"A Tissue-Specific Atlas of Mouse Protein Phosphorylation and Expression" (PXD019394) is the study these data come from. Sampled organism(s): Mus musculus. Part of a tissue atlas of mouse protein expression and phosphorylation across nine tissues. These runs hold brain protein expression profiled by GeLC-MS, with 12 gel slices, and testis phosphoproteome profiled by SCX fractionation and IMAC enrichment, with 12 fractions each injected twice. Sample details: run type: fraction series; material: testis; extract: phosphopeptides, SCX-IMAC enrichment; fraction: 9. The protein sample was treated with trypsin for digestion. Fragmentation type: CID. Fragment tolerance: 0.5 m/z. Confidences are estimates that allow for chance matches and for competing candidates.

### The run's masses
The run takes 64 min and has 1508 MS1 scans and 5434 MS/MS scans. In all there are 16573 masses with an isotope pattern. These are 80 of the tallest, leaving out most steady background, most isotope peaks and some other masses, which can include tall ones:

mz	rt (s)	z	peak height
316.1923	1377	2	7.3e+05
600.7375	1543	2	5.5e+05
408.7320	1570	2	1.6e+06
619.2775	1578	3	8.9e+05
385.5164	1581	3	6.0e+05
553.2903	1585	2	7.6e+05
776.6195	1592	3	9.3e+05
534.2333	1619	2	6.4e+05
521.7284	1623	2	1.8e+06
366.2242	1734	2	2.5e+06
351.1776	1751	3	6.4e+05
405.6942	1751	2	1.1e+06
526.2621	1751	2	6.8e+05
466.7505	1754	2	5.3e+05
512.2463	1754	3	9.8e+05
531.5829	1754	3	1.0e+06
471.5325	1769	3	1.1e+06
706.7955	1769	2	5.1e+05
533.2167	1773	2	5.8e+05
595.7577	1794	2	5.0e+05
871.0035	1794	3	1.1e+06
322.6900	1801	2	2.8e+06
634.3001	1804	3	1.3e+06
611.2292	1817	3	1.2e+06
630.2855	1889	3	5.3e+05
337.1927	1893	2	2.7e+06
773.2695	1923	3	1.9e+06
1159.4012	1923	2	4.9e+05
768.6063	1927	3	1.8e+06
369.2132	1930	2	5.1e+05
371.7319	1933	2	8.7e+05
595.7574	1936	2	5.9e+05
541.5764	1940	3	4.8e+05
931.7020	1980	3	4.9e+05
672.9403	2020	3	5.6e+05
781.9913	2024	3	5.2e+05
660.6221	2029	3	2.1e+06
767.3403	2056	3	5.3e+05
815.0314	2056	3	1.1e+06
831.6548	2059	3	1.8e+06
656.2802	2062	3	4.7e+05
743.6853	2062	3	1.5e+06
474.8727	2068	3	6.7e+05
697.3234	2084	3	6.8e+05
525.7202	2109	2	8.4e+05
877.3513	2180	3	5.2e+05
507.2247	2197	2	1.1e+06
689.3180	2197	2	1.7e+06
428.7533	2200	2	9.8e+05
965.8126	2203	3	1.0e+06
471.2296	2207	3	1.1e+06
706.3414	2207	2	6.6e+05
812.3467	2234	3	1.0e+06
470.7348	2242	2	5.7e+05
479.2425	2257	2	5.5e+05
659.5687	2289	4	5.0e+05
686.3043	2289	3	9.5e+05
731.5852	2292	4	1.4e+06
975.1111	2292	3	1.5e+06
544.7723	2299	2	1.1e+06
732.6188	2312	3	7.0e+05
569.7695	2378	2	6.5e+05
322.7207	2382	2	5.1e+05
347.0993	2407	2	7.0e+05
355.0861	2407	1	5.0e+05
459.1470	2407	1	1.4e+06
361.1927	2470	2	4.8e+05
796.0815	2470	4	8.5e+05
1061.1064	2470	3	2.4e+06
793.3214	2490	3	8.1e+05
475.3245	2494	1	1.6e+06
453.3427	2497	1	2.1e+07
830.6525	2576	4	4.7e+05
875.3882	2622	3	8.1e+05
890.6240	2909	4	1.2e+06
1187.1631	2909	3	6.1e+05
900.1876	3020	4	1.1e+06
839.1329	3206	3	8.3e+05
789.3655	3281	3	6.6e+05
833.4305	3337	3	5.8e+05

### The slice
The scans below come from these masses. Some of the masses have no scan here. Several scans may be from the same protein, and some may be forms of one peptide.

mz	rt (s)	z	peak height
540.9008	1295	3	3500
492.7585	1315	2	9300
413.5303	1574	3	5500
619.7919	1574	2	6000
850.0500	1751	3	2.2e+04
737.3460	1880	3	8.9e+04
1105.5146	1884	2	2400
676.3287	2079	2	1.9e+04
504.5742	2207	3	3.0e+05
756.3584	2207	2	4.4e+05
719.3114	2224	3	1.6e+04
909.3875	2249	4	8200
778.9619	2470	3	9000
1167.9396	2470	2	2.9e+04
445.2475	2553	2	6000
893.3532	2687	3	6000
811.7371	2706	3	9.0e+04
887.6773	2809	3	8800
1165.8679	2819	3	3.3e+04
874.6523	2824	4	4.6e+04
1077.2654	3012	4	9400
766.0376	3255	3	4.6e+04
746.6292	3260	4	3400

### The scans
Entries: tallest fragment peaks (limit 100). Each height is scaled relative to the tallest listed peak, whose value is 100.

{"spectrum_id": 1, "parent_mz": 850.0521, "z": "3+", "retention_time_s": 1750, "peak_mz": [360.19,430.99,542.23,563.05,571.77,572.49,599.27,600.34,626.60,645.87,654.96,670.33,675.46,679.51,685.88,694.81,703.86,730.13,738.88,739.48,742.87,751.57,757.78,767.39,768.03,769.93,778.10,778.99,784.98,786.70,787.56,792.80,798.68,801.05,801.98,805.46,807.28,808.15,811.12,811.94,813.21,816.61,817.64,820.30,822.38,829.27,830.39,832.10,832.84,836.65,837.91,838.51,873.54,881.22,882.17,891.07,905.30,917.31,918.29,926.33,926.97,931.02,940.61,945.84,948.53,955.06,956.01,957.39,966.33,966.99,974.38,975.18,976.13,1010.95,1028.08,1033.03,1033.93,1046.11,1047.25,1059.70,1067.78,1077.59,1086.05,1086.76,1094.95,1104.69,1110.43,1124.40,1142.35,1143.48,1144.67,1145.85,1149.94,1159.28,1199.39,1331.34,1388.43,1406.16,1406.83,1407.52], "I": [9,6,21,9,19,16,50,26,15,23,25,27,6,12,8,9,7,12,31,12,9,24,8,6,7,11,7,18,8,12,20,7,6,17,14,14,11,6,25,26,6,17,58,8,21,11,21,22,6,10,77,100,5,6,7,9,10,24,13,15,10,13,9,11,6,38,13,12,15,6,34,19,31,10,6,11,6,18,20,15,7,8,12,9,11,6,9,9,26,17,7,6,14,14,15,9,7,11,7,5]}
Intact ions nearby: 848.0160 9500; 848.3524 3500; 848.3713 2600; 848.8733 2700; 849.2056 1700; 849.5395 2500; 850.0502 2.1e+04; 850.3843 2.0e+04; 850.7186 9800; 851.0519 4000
Explained peaks:
360.19: y4
430.99: y5 +A
599.27: y7 +PA
670.33: y8 +A
830.39: y9 +C(cam)
917.31: y10 +S
974.38: y11 +G
1142.35: y13 +PA
571.77: y13²⁺
1199.39: y14 +G
679.51: y16²⁺ +GT
751.57: y18²⁺ +GS
786.70: y19²⁺ +A
822.38: y20²⁺ +A
955.06: y23²⁺ +PPA
905.30: b9
1047.25: b11 +AA
675.46: b15²⁺
816.61: b19²⁺
1059.70: b24²⁺
1094.95: b25²⁺ +A
1159.28: b27²⁺ +GA
957.39: y11-NH3
1124.40: y13-H2O
542.23: b6-H3PO4
1388.43: b16-H2O
654.96: b16-H3PO4²⁺
738.88: b18-H3PO4²⁺
767.39: b19-H3PO4²⁺
811.12: b20-H3PO4²⁺
891.07: b21-H3PO4²⁺
926.33: b22-H3PO4²⁺
1046.11: b25-H3PO4²⁺
807.28: b9-H3PO4 or b19-H2O²⁺
817.64: p-H3PO4³⁺
918.29: y10 M+1
1143.48: y13 M+1
Candidates, best first:
- RSTAGS(ph)PPAAAGSGTGPAGSC(cam)APAAGAGR - 60%
- RS(ph)TAGSPPAAAGSGTGPAGSC(cam)APAAGAGR - 25%
- RST(ph)AGSPPAAAGSGTGPAGSC(cam)APAAGAGR - 10%
From: Glucocorticoid-induced transcript 1 protein (Glcci1, Q8K3I9)

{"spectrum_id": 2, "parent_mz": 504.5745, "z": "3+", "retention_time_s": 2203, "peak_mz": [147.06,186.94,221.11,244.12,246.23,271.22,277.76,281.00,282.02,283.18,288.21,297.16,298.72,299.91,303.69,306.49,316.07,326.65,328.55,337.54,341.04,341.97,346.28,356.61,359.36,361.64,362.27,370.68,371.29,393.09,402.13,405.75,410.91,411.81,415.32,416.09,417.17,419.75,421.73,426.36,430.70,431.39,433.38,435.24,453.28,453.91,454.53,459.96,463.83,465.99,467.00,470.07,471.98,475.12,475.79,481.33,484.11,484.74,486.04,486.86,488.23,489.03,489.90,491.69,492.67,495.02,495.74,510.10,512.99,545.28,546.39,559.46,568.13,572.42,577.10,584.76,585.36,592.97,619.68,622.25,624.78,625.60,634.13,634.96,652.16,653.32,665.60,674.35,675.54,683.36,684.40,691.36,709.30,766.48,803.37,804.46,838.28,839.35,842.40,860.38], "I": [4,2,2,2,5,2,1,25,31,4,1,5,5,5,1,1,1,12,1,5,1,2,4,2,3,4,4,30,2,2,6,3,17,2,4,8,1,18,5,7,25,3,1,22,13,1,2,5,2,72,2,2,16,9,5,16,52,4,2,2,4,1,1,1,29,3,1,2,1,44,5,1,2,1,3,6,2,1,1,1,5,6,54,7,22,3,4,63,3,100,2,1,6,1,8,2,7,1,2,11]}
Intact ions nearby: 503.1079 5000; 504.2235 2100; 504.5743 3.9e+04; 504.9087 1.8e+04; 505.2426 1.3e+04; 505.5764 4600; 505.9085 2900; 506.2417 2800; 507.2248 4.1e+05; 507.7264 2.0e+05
Explained peaks:
147.06: y1 +K
246.23: y2 +V
359.36: y3 +L
488.23: y4 +E
545.28: y5 +G
674.35: y6 +E
803.37: y7 +E
402.13: y7²⁺
860.38: y8 +G
430.70: y8²⁺
481.33: y9²⁺ +T
652.16: b5
326.65: b5²⁺
709.30: b6 +G
838.28: b7 +E
419.75: b7²⁺
484.11: b8²⁺ +E
683.36: b12²⁺
453.28: b4-H3PO4
370.68: b7-H3PO4²⁺
410.91: b7-H2O²⁺
435.24: b8-H3PO4²⁺
475.12: b8-H2O²⁺
463.83: b9-H3PO4²⁺
584.76: b11-H3PO4²⁺
471.98: p-H3PO4³⁺
489.03: y4 M+1
546.39: y5 M+1
653.32: b5 M+1
675.54: y6 M+1
804.46: y7 M+1
839.35: b7 M+1
Candidates, best first:
- RNS(ph)LTGEEGELVK - 98%
From: Sphingosine-1-phosphate phosphatase 1 (Sgpp1, Q9JI99)

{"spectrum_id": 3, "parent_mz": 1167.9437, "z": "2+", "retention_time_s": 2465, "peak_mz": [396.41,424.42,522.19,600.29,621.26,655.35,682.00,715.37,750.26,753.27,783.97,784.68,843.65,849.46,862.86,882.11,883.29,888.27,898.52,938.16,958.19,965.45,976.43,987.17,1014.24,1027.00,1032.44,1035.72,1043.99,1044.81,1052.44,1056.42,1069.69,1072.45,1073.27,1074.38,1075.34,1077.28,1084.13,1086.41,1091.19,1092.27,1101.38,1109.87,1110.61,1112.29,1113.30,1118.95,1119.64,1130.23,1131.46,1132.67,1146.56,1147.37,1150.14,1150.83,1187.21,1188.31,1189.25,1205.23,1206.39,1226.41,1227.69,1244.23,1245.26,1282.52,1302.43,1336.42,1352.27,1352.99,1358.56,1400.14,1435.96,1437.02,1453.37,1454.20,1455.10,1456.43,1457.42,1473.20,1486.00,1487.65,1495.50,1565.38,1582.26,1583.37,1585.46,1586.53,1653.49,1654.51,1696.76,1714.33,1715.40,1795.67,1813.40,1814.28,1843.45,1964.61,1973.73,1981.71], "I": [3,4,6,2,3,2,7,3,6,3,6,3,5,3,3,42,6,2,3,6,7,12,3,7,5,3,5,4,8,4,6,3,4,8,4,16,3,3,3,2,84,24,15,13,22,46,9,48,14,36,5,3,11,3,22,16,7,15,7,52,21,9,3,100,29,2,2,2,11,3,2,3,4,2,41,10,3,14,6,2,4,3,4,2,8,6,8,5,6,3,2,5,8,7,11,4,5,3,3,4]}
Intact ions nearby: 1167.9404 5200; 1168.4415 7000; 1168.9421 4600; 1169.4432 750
Explained peaks:
1091.19: y9
1205.23: y10 +N
1352.27: y11 +F
1453.37: y12 +T
1653.49: y14 +AE
1813.40: y15 +C(cam)
522.19: b4
682.00: b5 +C(cam)
753.27: b6 +A
882.11: b7 +E
1130.23: b9 +TF
1244.23: b10 +N
1456.43: b12 +PD
1585.46: b13 +E
1843.45: b15 +EE
1101.38: b18²⁺ +EDN
1187.21: y10-H2O
1565.38: y13-NH3
655.35: b6-H3PO4
1032.44: b9-H3PO4
1112.29: b9-H2O
1226.41: b10-H2O
1358.56: b12-H3PO4
1052.44: b18-H3PO4²⁺
1118.95: p-H3PO4²⁺
883.29: b7 M+1
1092.27: y9 M+1
1206.39: y10 M+1
1245.26: b10 M+1
1454.20: y12 M+1
1457.42: b12 M+1
1586.53: b13 M+1
1654.51: y14 M+1
1814.28: y15 M+1
Candidates, best first:
- RVS(ph)VC(cam)AETFNPDEEEEDND - 99%
From: cAMP-dependent protein kinase type II-alpha regulatory subunit (Prkar2a, P12367)

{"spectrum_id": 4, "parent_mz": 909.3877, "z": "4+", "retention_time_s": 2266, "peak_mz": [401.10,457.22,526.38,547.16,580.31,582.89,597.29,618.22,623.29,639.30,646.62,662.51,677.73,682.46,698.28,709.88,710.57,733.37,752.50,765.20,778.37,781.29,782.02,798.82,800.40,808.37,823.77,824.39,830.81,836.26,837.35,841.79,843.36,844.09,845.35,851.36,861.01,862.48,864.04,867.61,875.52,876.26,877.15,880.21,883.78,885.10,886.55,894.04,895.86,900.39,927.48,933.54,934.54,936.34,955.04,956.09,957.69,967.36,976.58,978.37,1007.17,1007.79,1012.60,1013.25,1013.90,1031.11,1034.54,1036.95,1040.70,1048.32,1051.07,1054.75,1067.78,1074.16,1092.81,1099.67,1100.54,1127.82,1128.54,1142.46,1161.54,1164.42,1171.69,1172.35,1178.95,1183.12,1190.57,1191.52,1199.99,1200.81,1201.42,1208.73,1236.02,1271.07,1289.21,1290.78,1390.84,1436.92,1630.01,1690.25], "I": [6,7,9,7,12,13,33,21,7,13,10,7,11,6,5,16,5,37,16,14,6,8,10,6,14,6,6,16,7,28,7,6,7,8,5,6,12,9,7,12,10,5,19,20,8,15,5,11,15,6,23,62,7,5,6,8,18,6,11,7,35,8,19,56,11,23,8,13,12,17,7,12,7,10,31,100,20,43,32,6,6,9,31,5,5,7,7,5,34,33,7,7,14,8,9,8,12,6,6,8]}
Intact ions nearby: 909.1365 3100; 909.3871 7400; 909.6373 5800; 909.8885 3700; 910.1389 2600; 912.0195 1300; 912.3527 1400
Explained peaks:
781.29: y7
1099.67: y19²⁺
733.37: y19³⁺
1127.82: y20²⁺ +G
752.50: y20³⁺
1171.69: y21²⁺ +S
1199.99: y22²⁺ +G
800.40: y22³⁺
824.39: y23³⁺ +A
1271.07: y24²⁺ +A
1013.25: y29³⁺
1036.95: y30³⁺ +A
526.38: b7
597.29: b8 +A
765.20: b10 +PA
836.26: b11 +A
933.54: b12 +P
1164.42: b14 +C(cam)A
582.89: b14²⁺
900.39: y8-H2O
709.88: b18-H2O²⁺
851.36: b21-H2O²⁺
885.10: p-H3PO4⁴⁺
837.35: b11 M+1
934.54: b12 M+1
Candidates, best first:
- GGPEGGAAPAAPC(cam)AAGSGPADTEM(ox)EEVFDHGS(ph)PGKQK picked at isotope +1 - 50%
- GGPEGGAAPAAPC(cam)AAGSGPADT(ph)EMEEVFDHGSP(ox)GKQK picked at isotope +1 - 30%
- GGPEGGAAPAAPC(cam)AAGSGPADT(ph)EM(ox)EEVFDHGSPGKQK picked at isotope +1 - 5%
From: SWI/SNF-related matrix-associated actin-dependent regulator of chromatin subfamily A member 5 (Smarca5, Q91ZW3)

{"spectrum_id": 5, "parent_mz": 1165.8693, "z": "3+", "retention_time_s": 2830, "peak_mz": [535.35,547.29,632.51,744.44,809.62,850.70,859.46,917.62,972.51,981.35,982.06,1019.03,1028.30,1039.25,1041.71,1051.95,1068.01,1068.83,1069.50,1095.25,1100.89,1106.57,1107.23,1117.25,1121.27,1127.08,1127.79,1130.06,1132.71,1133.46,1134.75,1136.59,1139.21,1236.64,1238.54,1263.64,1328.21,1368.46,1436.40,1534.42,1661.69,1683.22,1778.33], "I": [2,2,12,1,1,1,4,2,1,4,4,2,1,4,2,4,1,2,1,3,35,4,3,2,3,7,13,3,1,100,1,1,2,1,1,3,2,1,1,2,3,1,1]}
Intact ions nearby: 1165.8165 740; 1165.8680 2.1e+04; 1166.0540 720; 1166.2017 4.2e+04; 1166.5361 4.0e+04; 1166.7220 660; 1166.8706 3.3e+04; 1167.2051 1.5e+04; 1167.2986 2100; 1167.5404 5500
Explained peaks:
547.29: y5
535.35: y10²⁺
1263.64: y12 +PP
632.51: y12²⁺
859.46: y17²⁺
981.35: y19²⁺ +ED
1039.25: y20²⁺ +D
1661.69: b30²⁺
1133.46: p-H3PO4³⁺
Candidates, best first:
- FPVREDLS(ph)DVT(ph)DEDTGPAQPPPPSKLPGAFR - 90%
From: Rab-like protein 6 (Rabl6, Q5U3K5)

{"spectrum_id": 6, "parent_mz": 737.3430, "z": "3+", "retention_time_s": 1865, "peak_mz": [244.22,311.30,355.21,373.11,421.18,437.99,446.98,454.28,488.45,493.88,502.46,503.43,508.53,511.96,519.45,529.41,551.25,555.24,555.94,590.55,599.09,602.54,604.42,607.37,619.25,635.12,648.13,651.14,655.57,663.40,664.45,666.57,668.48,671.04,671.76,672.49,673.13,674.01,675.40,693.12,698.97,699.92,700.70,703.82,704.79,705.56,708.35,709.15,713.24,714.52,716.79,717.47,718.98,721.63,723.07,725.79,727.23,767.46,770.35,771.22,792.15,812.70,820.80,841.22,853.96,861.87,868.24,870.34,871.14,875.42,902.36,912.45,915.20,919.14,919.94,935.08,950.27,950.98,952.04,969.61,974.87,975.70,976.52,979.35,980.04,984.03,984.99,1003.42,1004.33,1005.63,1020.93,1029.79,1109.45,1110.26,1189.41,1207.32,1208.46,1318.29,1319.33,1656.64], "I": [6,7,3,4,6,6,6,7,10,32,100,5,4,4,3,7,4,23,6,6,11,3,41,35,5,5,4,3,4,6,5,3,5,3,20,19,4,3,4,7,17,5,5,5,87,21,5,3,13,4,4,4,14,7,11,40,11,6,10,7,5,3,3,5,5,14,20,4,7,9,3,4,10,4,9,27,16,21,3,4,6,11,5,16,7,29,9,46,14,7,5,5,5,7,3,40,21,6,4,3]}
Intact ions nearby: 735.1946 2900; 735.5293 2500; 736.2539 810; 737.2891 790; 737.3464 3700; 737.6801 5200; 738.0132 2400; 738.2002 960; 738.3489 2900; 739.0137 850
Explained peaks:
244.22: y2 +PK
373.11: y3 +E
529.41: y5 +GV
868.24: y8 +GS(ph)D
1110.26: y10 +IE
1207.32: y11 +P
604.42: y11²⁺
668.48: y12²⁺ +Q
950.27: y17²⁺
311.30: b3 +GPR
875.42: b8
1003.42: b9 +Q
502.46: b9²⁺
607.37: b11²⁺ +PI
671.76: b12²⁺ +E
984.03: b18²⁺
355.21: y3-H2O
454.28: y4-H2O
713.24: y7-H3PO4
770.35: y8-H3PO4
1109.45: y11-H3PO4
555.24: y11-H3PO4²⁺
792.15: b15-H3PO4²⁺
820.80: b16-H3PO4²⁺
935.08: b18-H3PO4²⁺
979.35: y9-H2O or y18-H3PO4²⁺
704.79: p-H3PO4³⁺
1004.33: b9 M+1
1208.46: y11 M+1
Candidates, best first:
- GPRPPNQQQPIEGS(ph)DGVEPK - 99%
From: Y box protein 2 (Ybx2, B2RUF0)

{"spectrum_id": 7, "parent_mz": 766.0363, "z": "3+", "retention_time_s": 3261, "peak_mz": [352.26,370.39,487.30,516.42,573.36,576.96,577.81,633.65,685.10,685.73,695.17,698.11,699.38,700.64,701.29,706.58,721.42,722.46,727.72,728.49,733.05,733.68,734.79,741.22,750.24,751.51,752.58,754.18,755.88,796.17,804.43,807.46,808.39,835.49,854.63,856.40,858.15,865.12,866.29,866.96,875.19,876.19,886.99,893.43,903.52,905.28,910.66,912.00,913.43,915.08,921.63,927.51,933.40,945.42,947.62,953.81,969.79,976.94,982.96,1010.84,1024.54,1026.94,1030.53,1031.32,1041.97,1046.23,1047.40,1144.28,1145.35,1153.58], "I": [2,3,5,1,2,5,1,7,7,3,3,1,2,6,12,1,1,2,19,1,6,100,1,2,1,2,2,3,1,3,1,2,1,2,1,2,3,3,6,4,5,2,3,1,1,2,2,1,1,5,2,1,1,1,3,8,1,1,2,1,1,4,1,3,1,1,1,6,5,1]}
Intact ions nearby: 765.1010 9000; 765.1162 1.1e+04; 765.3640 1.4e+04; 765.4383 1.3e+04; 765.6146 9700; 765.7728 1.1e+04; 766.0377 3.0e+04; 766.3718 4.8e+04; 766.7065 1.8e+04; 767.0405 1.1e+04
Explained peaks:
487.30: y4
699.38: y6 +PD
576.96: y10²⁺
915.08: y16²⁺
1031.32: b9
1144.28: b10 +I
905.28: b16²⁺
856.40: b16-H3PO4²⁺
733.68: p-H3PO4³⁺
1145.35: b10 M+1
Candidates, best first:
- RGSS(ph)PGS(ph)LEIPKDLPDILNK - 60%
- RGS(ph)S(ph)PGSLEIPKDLPDILNK - 25%
- RGS(ph)SPGS(ph)LEIPKDLPDILNK - 15%
From: Ral GTPase-activating protein subunit alpha-1 (Ralgapa1, Q6GYP7)

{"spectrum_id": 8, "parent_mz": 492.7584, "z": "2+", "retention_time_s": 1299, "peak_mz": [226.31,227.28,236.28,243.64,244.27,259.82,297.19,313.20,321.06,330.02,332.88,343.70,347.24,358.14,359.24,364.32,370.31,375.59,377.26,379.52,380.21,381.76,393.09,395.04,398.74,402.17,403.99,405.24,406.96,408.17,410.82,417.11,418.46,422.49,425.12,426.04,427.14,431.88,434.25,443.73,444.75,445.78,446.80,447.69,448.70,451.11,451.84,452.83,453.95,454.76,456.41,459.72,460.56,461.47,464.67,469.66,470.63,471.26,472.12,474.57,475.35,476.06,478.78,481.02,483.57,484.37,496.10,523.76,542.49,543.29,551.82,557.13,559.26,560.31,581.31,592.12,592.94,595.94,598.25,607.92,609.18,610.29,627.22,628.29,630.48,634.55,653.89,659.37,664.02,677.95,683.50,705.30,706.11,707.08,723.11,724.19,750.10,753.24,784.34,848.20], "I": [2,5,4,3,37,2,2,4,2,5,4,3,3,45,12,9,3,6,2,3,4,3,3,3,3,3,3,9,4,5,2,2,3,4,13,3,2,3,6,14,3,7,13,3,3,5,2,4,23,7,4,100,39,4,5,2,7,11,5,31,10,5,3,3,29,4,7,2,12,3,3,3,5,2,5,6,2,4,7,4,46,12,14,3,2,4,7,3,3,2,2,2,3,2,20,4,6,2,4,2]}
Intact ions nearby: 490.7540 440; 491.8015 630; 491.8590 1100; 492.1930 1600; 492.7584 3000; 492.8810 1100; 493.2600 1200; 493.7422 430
Explained peaks: -
Candidates, best first: no confident match

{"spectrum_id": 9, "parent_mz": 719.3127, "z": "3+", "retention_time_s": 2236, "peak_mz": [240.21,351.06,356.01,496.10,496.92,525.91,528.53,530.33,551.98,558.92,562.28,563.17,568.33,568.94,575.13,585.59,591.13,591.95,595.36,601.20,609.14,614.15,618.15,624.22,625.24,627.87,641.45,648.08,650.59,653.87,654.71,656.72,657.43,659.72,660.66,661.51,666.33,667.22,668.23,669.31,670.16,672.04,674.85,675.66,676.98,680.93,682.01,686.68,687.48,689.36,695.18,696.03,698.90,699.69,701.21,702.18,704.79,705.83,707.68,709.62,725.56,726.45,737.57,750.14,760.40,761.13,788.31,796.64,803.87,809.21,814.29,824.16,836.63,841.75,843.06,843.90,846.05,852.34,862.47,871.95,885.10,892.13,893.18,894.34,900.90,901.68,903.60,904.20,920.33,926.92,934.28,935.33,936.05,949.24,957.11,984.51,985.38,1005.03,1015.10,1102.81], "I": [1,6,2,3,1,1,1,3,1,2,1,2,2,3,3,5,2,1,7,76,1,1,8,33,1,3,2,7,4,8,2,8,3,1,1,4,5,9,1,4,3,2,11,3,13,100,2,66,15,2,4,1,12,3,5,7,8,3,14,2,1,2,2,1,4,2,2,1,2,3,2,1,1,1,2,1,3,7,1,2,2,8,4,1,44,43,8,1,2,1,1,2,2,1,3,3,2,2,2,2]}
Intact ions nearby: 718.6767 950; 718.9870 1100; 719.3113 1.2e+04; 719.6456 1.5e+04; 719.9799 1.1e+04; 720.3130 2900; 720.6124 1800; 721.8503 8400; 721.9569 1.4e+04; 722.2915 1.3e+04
Explained peaks:
351.06: y3 +FGK
760.40: y13²⁺
900.90: y16²⁺ +PPS
601.20: y16³⁺
984.51: y17²⁺ +S(ph)
846.05: b15²⁺
624.22: y17-H3PO4³⁺
667.22: b12-NH3²⁺ or b12-H2O²⁺
686.68: p-H3PO4³⁺
Candidates, best first:
- TSS(ph)PPSSPQHS(ph)PALRDFGK - 80%
- TSS(ph)PPSS(ph)PQHSPALRDFGK - 5%
- T(ph)SSPPSSPQHS(ph)PALRDFGK - 5%
From: PR domain zinc finger protein 2 (Prdm2, A2A7B5)

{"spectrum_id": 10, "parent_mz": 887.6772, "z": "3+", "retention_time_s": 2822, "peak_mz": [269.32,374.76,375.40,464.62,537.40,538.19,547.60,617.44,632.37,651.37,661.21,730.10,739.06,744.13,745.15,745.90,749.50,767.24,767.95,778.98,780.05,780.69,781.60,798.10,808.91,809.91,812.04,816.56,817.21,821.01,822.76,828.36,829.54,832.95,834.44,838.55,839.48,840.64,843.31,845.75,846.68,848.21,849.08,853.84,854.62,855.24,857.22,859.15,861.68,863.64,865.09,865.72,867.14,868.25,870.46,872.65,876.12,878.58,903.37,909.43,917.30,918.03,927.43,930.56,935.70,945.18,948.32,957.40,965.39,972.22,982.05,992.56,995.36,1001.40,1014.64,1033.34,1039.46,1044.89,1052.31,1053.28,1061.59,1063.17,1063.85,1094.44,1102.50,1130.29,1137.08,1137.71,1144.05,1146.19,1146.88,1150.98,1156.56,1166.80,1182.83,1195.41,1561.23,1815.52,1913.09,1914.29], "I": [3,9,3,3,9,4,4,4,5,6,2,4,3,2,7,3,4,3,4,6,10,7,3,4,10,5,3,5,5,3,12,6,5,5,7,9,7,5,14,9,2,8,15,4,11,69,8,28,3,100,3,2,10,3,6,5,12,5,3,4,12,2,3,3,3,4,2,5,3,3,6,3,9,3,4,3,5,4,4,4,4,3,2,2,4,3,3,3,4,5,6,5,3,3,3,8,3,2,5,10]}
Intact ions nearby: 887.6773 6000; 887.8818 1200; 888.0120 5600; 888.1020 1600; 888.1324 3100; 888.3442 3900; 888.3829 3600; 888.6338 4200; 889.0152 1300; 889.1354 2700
Explained peaks:
537.40: y5
651.37: y7 +GG
374.76: y8²⁺ +P
778.98: y14²⁺
843.31: y15²⁺ +E
1061.59: y11-H3PO4
917.30: y16²⁺ or y17-H3PO4²⁺
855.24: p-H3PO4³⁺
Candidates, best first:
- (pyro)-QRPSYDVFEDS(ph)DDS(ph)EPGGPPAPR - 25%
- (pyro)-QRPSY(ph)DVFEDS(ph)DDSEPGGPPAPR - 20%
- (pyro)-QRPS(ph)YDVFEDS(ph)DDSEPGGPPAPR - 15%
- (pyro)-QRPSY(ph)DVFEDSDDS(ph)EPGGPPAPR - 15%
From: Histone-lysine N-methyltransferase 2B (Kmt2b, O08550), if the peptide is right

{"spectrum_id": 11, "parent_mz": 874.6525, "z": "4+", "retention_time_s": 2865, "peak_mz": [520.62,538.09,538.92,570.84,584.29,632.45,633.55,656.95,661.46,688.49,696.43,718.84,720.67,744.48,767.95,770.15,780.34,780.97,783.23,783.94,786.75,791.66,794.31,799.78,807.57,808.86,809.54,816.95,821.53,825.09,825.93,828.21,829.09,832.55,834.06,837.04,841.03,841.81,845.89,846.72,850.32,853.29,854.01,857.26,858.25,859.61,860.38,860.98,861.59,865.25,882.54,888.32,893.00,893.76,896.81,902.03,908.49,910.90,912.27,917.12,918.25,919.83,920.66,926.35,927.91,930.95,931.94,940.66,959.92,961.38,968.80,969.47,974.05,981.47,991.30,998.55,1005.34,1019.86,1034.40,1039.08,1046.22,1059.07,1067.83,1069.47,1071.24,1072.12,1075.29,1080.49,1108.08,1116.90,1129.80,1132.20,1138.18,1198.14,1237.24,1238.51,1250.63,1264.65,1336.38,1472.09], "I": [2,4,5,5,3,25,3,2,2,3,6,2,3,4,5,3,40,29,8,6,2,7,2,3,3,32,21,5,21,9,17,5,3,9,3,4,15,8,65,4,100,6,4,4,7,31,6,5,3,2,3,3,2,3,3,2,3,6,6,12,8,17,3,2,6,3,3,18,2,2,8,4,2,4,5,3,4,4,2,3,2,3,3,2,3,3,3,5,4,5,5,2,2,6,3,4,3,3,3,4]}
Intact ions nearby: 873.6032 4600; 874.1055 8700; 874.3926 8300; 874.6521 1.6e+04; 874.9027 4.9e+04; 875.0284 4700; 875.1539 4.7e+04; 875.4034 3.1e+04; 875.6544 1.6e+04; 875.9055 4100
Explained peaks:
632.45: y12²⁺
780.34: y15²⁺ +PAQ
808.86: y16²⁺ +G
859.61: y17²⁺ +T
917.12: y18²⁺ +D
825.09: y23³⁺
744.48: b6
1238.51: b10
832.55: b13²⁺ +T(ph)DE
940.66: b15²⁺ +DT
783.23: b13-H3PO4²⁺
841.03: b14-H3PO4²⁺
919.83: b16-H3PO4²⁺
850.32: p-H3PO4⁴⁺
Candidates, best first:
- FPVREDLS(ph)DVT(ph)DEDTGPAQPPPPSKLPGAFR - 99%
From: Rab-like protein 6 (Rabl6, Q5U3K5)

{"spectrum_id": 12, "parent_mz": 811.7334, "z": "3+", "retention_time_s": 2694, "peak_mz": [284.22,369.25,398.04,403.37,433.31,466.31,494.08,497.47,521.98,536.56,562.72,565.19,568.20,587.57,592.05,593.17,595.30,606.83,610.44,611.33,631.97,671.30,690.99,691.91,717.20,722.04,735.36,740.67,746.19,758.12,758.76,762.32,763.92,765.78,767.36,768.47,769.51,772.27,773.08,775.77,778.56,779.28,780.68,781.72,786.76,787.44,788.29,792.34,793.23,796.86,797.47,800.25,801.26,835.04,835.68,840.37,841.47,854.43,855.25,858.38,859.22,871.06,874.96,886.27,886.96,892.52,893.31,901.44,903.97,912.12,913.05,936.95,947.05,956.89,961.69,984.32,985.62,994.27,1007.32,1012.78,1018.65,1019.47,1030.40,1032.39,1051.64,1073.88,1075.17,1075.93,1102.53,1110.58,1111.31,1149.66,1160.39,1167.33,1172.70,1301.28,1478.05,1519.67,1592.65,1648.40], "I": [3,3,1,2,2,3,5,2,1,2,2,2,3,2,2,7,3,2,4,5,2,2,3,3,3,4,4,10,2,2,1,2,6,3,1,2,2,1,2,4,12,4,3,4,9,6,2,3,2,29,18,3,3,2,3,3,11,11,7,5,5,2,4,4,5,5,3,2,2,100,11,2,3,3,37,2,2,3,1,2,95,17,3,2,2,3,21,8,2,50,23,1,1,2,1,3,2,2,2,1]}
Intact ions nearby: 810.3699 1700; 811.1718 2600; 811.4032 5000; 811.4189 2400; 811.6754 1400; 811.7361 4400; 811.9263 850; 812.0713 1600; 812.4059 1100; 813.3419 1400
Explained peaks:
690.99: y12²⁺
796.86: y14²⁺ +PD
854.43: y15²⁺ +D
912.12: y16²⁺ +D
1018.65: y18²⁺ +NV
1075.17: y19²⁺ +I
1110.58: y20²⁺ +A
740.67: y20³⁺
778.56: y21³⁺ +I
284.22: b3 +VIA
610.44: b6 +INV
840.37: b8 +DD
961.69: y17²⁺ or y8
Candidates, best first:
- VIAINVDDPDAANYKDISDVER picked at isotope +1 - 70%
- VIAIN(deam)VDDPDAANYKDISDVER - 15%
From: Inorganic pyrophosphatase (Ppa1, Q9D819)

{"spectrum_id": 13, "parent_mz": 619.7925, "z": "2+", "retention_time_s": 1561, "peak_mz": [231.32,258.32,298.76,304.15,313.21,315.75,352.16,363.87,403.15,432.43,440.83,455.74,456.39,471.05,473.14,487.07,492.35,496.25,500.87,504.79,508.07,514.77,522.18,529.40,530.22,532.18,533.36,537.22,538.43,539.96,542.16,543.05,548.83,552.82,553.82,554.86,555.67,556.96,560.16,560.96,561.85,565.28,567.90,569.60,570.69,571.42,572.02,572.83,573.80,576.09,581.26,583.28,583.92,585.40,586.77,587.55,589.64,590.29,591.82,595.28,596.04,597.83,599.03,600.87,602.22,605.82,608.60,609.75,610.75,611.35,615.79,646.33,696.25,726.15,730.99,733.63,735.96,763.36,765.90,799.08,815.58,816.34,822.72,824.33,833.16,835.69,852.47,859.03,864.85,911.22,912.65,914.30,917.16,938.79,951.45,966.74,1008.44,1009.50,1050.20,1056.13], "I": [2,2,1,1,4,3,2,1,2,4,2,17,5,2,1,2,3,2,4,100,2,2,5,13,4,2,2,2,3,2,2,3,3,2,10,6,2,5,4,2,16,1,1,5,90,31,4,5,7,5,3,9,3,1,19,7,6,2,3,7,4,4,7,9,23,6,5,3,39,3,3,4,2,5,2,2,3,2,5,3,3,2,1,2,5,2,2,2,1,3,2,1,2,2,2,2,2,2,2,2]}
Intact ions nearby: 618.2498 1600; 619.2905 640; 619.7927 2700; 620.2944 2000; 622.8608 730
Explained peaks:
529.40: y5
696.25: y6 +S(ph)
1008.44: y9 +PSK
504.79: y9²⁺
455.74: y9-H3PO4²⁺
570.69: p-H3PO4²⁺
610.75: p-H2O²⁺
530.22: y5 M+1
Candidates, best first:
- TEPSKS(ph)PGSLR - 99%
From: Transcription factor 20 (Tcf20, Q9EPQ8)

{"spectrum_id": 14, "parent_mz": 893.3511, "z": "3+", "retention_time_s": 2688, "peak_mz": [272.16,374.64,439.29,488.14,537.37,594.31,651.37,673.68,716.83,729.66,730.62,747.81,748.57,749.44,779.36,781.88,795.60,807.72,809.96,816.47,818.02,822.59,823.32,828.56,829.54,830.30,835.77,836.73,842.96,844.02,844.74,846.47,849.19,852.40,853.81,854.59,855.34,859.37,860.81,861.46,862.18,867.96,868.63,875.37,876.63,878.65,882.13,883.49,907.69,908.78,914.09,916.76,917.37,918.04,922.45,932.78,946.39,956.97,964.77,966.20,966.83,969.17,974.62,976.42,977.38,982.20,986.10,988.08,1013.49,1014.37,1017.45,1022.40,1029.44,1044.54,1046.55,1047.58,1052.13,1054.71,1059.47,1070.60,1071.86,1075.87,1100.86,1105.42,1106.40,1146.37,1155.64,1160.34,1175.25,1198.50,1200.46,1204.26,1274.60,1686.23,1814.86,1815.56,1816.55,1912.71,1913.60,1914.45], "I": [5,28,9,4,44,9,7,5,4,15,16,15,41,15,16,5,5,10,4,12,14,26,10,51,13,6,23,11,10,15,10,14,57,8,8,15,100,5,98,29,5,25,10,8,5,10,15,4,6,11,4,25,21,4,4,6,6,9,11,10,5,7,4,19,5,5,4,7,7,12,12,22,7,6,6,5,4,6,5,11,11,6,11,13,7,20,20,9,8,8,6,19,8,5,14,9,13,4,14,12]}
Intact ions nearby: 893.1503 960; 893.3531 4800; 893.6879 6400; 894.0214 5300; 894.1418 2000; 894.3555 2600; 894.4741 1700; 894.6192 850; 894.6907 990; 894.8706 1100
Explained peaks:
272.16: y2 +PR
537.37: y5 +PPA
594.31: y6 +G
651.37: y7 +G
748.57: y8 +P
439.29: y9²⁺ +E
1044.54: y10 +S(ph)
1274.60: y12 +DD
846.47: b7
818.02: b13²⁺
1014.37: b16²⁺ +S(ph)EP
1071.86: b18²⁺ +GG
1204.26: b21²⁺ +PPA
859.37: y9-H2O
946.39: y10-H3PO4
867.96: y16-H3PO4²⁺
828.56: b7-H2O
976.42: b8-NH3
852.40: b14-H3PO4²⁺
1912.71: b15-H2O
956.97: b15-H2O²⁺
1022.40: b18-H3PO4²⁺
374.64: y8²⁺ or b6²⁺
916.76: y16²⁺ or b15-H3PO4²⁺
966.20: b15²⁺ or y17²⁺
1105.42: y19²⁺ or b9-NH3
860.81: p-H3PO4³⁺
749.44: y8 M+1
829.54: b7-H2O M+1
977.38: b8-NH3 M+1
Candidates, best first:
- QRPSYDVFEDS(ph)DDS(ph)EPGGPPAPR - 98%
From: Histone-lysine N-methyltransferase 2B (Kmt2b, O08550)

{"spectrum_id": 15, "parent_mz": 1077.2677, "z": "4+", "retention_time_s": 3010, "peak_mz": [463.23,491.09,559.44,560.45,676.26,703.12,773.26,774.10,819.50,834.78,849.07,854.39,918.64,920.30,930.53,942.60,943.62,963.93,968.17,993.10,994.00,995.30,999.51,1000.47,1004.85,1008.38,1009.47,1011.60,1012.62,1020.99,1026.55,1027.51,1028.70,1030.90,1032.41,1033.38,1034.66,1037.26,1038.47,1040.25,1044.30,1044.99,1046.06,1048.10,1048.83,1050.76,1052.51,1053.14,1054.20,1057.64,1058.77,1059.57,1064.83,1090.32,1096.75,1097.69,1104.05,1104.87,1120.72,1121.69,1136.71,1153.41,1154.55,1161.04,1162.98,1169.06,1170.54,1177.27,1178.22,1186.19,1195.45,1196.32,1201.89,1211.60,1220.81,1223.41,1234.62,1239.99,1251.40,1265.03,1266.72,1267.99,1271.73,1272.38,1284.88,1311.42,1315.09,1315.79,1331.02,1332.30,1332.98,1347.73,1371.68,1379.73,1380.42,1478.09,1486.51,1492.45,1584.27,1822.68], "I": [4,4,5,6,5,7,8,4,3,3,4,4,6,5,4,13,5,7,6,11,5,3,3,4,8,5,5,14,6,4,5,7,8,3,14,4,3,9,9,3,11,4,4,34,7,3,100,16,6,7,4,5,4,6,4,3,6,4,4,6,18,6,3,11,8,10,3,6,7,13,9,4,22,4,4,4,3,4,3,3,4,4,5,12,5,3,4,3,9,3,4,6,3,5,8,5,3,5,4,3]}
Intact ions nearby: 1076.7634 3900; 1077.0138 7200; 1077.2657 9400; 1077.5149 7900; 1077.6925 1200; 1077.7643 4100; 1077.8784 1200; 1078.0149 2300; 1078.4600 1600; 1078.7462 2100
Explained peaks: -
Candidates, best first: unknown

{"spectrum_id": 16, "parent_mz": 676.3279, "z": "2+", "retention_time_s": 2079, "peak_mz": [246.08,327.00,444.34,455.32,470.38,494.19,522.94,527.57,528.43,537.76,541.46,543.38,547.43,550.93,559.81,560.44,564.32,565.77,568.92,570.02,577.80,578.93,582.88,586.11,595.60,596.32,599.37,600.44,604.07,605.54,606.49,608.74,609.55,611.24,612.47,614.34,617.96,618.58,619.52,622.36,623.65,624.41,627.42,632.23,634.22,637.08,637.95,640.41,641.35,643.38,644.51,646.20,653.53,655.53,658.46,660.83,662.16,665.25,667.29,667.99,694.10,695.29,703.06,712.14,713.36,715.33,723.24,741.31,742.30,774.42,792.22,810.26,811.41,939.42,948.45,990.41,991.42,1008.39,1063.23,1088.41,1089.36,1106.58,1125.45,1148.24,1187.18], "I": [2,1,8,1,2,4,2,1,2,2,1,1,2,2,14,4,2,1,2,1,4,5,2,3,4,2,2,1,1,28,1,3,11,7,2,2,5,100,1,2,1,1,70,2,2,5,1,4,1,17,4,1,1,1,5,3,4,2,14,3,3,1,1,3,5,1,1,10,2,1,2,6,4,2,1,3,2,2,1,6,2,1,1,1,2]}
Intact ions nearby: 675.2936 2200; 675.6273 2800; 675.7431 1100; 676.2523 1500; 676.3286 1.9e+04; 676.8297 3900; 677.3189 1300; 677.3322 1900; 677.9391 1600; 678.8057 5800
Explained peaks:
246.08: y2 +KV
444.34: y4 +PT
611.24: y5 +S(ph)
939.42: y8 +KVT
470.38: y8²⁺
640.41: b6
741.31: b7 +T
614.34: y6-H3PO4
622.36: b6-H2O
810.26: b8-H3PO4
1088.41: b10-H2O
627.42: p-H3PO4²⁺
667.29: p-H2O²⁺
641.35: b6 M+1
742.30: b7 M+1
Candidates, best first:
- (pyro)-QSVDKVTS(ph)PTKV - 95%
From: Caldesmon 1 (Cald1, E9QA15)

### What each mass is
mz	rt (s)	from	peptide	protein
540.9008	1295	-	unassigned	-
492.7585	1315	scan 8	unassigned	-
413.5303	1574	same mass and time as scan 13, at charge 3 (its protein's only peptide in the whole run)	TEPSKS(ph)PGSLR	Tcf20 (rests on one peptide)
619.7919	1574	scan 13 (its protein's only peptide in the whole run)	TEPSKS(ph)PGSLR	Tcf20 (rests on one peptide)
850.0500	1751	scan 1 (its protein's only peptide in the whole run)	RSTAGS(ph)PPAAAGSGTGPAGSC(cam)APAAGAGR (site uncertain)	Glcci1 (rests on one peptide)
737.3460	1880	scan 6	GPRPPNQQQPIEGS(ph)DGVEPK	Ybx2
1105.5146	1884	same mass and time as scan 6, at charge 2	GPRPPNQQQPIEGS(ph)DGVEPK	Ybx2
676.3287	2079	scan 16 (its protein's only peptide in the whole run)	(pyro)-QSVDKVTS(ph)PTKV	Cald1 (rests on one peptide)
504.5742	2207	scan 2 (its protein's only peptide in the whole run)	RNS(ph)LTGEEGELVK	Sgpp1 (rests on one peptide)
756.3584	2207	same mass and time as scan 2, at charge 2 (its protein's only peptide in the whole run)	RNS(ph)LTGEEGELVK	Sgpp1 (rests on one peptide)
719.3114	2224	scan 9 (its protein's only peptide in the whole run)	TSS(ph)PPSSPQHS(ph)PALRDFGK (site uncertain)	Prdm2 (rests on one peptide)
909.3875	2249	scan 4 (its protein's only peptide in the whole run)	GGPEGGAAPAAPC(cam)AAGSGPADTEM(ox)EEVFDHGS(ph)PGKQK picked at isotope +1 (site uncertain)	Smarca5 (rests on one peptide)
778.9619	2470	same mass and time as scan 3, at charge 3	RVS(ph)VC(cam)AETFNPDEEEEDND	Prkar2a
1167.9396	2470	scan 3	RVS(ph)VC(cam)AETFNPDEEEEDND	Prkar2a
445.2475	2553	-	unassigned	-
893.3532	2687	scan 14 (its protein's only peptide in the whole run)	QRPSYDVFEDS(ph)DDS(ph)EPGGPPAPR	Kmt2b (rests on one peptide)
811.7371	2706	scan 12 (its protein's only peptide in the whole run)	VIAINVDDPDAANYKDISDVER picked at isotope +1 (uncertain)	Ppa1 (rests on one peptide)
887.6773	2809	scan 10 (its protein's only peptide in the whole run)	(pyro)-QRPSYDVFEDS(ph)DDS(ph)EPGGPPAPR (only a guess)	Kmt2b, if the peptide is right (rests on one peptide)
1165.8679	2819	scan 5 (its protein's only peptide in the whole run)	FPVREDLS(ph)DVT(ph)DEDTGPAQPPPPSKLPGAFR	Rabl6 (rests on one peptide)
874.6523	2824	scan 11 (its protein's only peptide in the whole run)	FPVREDLS(ph)DVT(ph)DEDTGPAQPPPPSKLPGAFR	Rabl6 (rests on one peptide)
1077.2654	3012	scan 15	unassigned	-
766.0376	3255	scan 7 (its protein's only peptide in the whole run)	RGSS(ph)PGS(ph)LEIPKDLPDILNK (site uncertain)	Ralgapa1 (rests on one peptide)
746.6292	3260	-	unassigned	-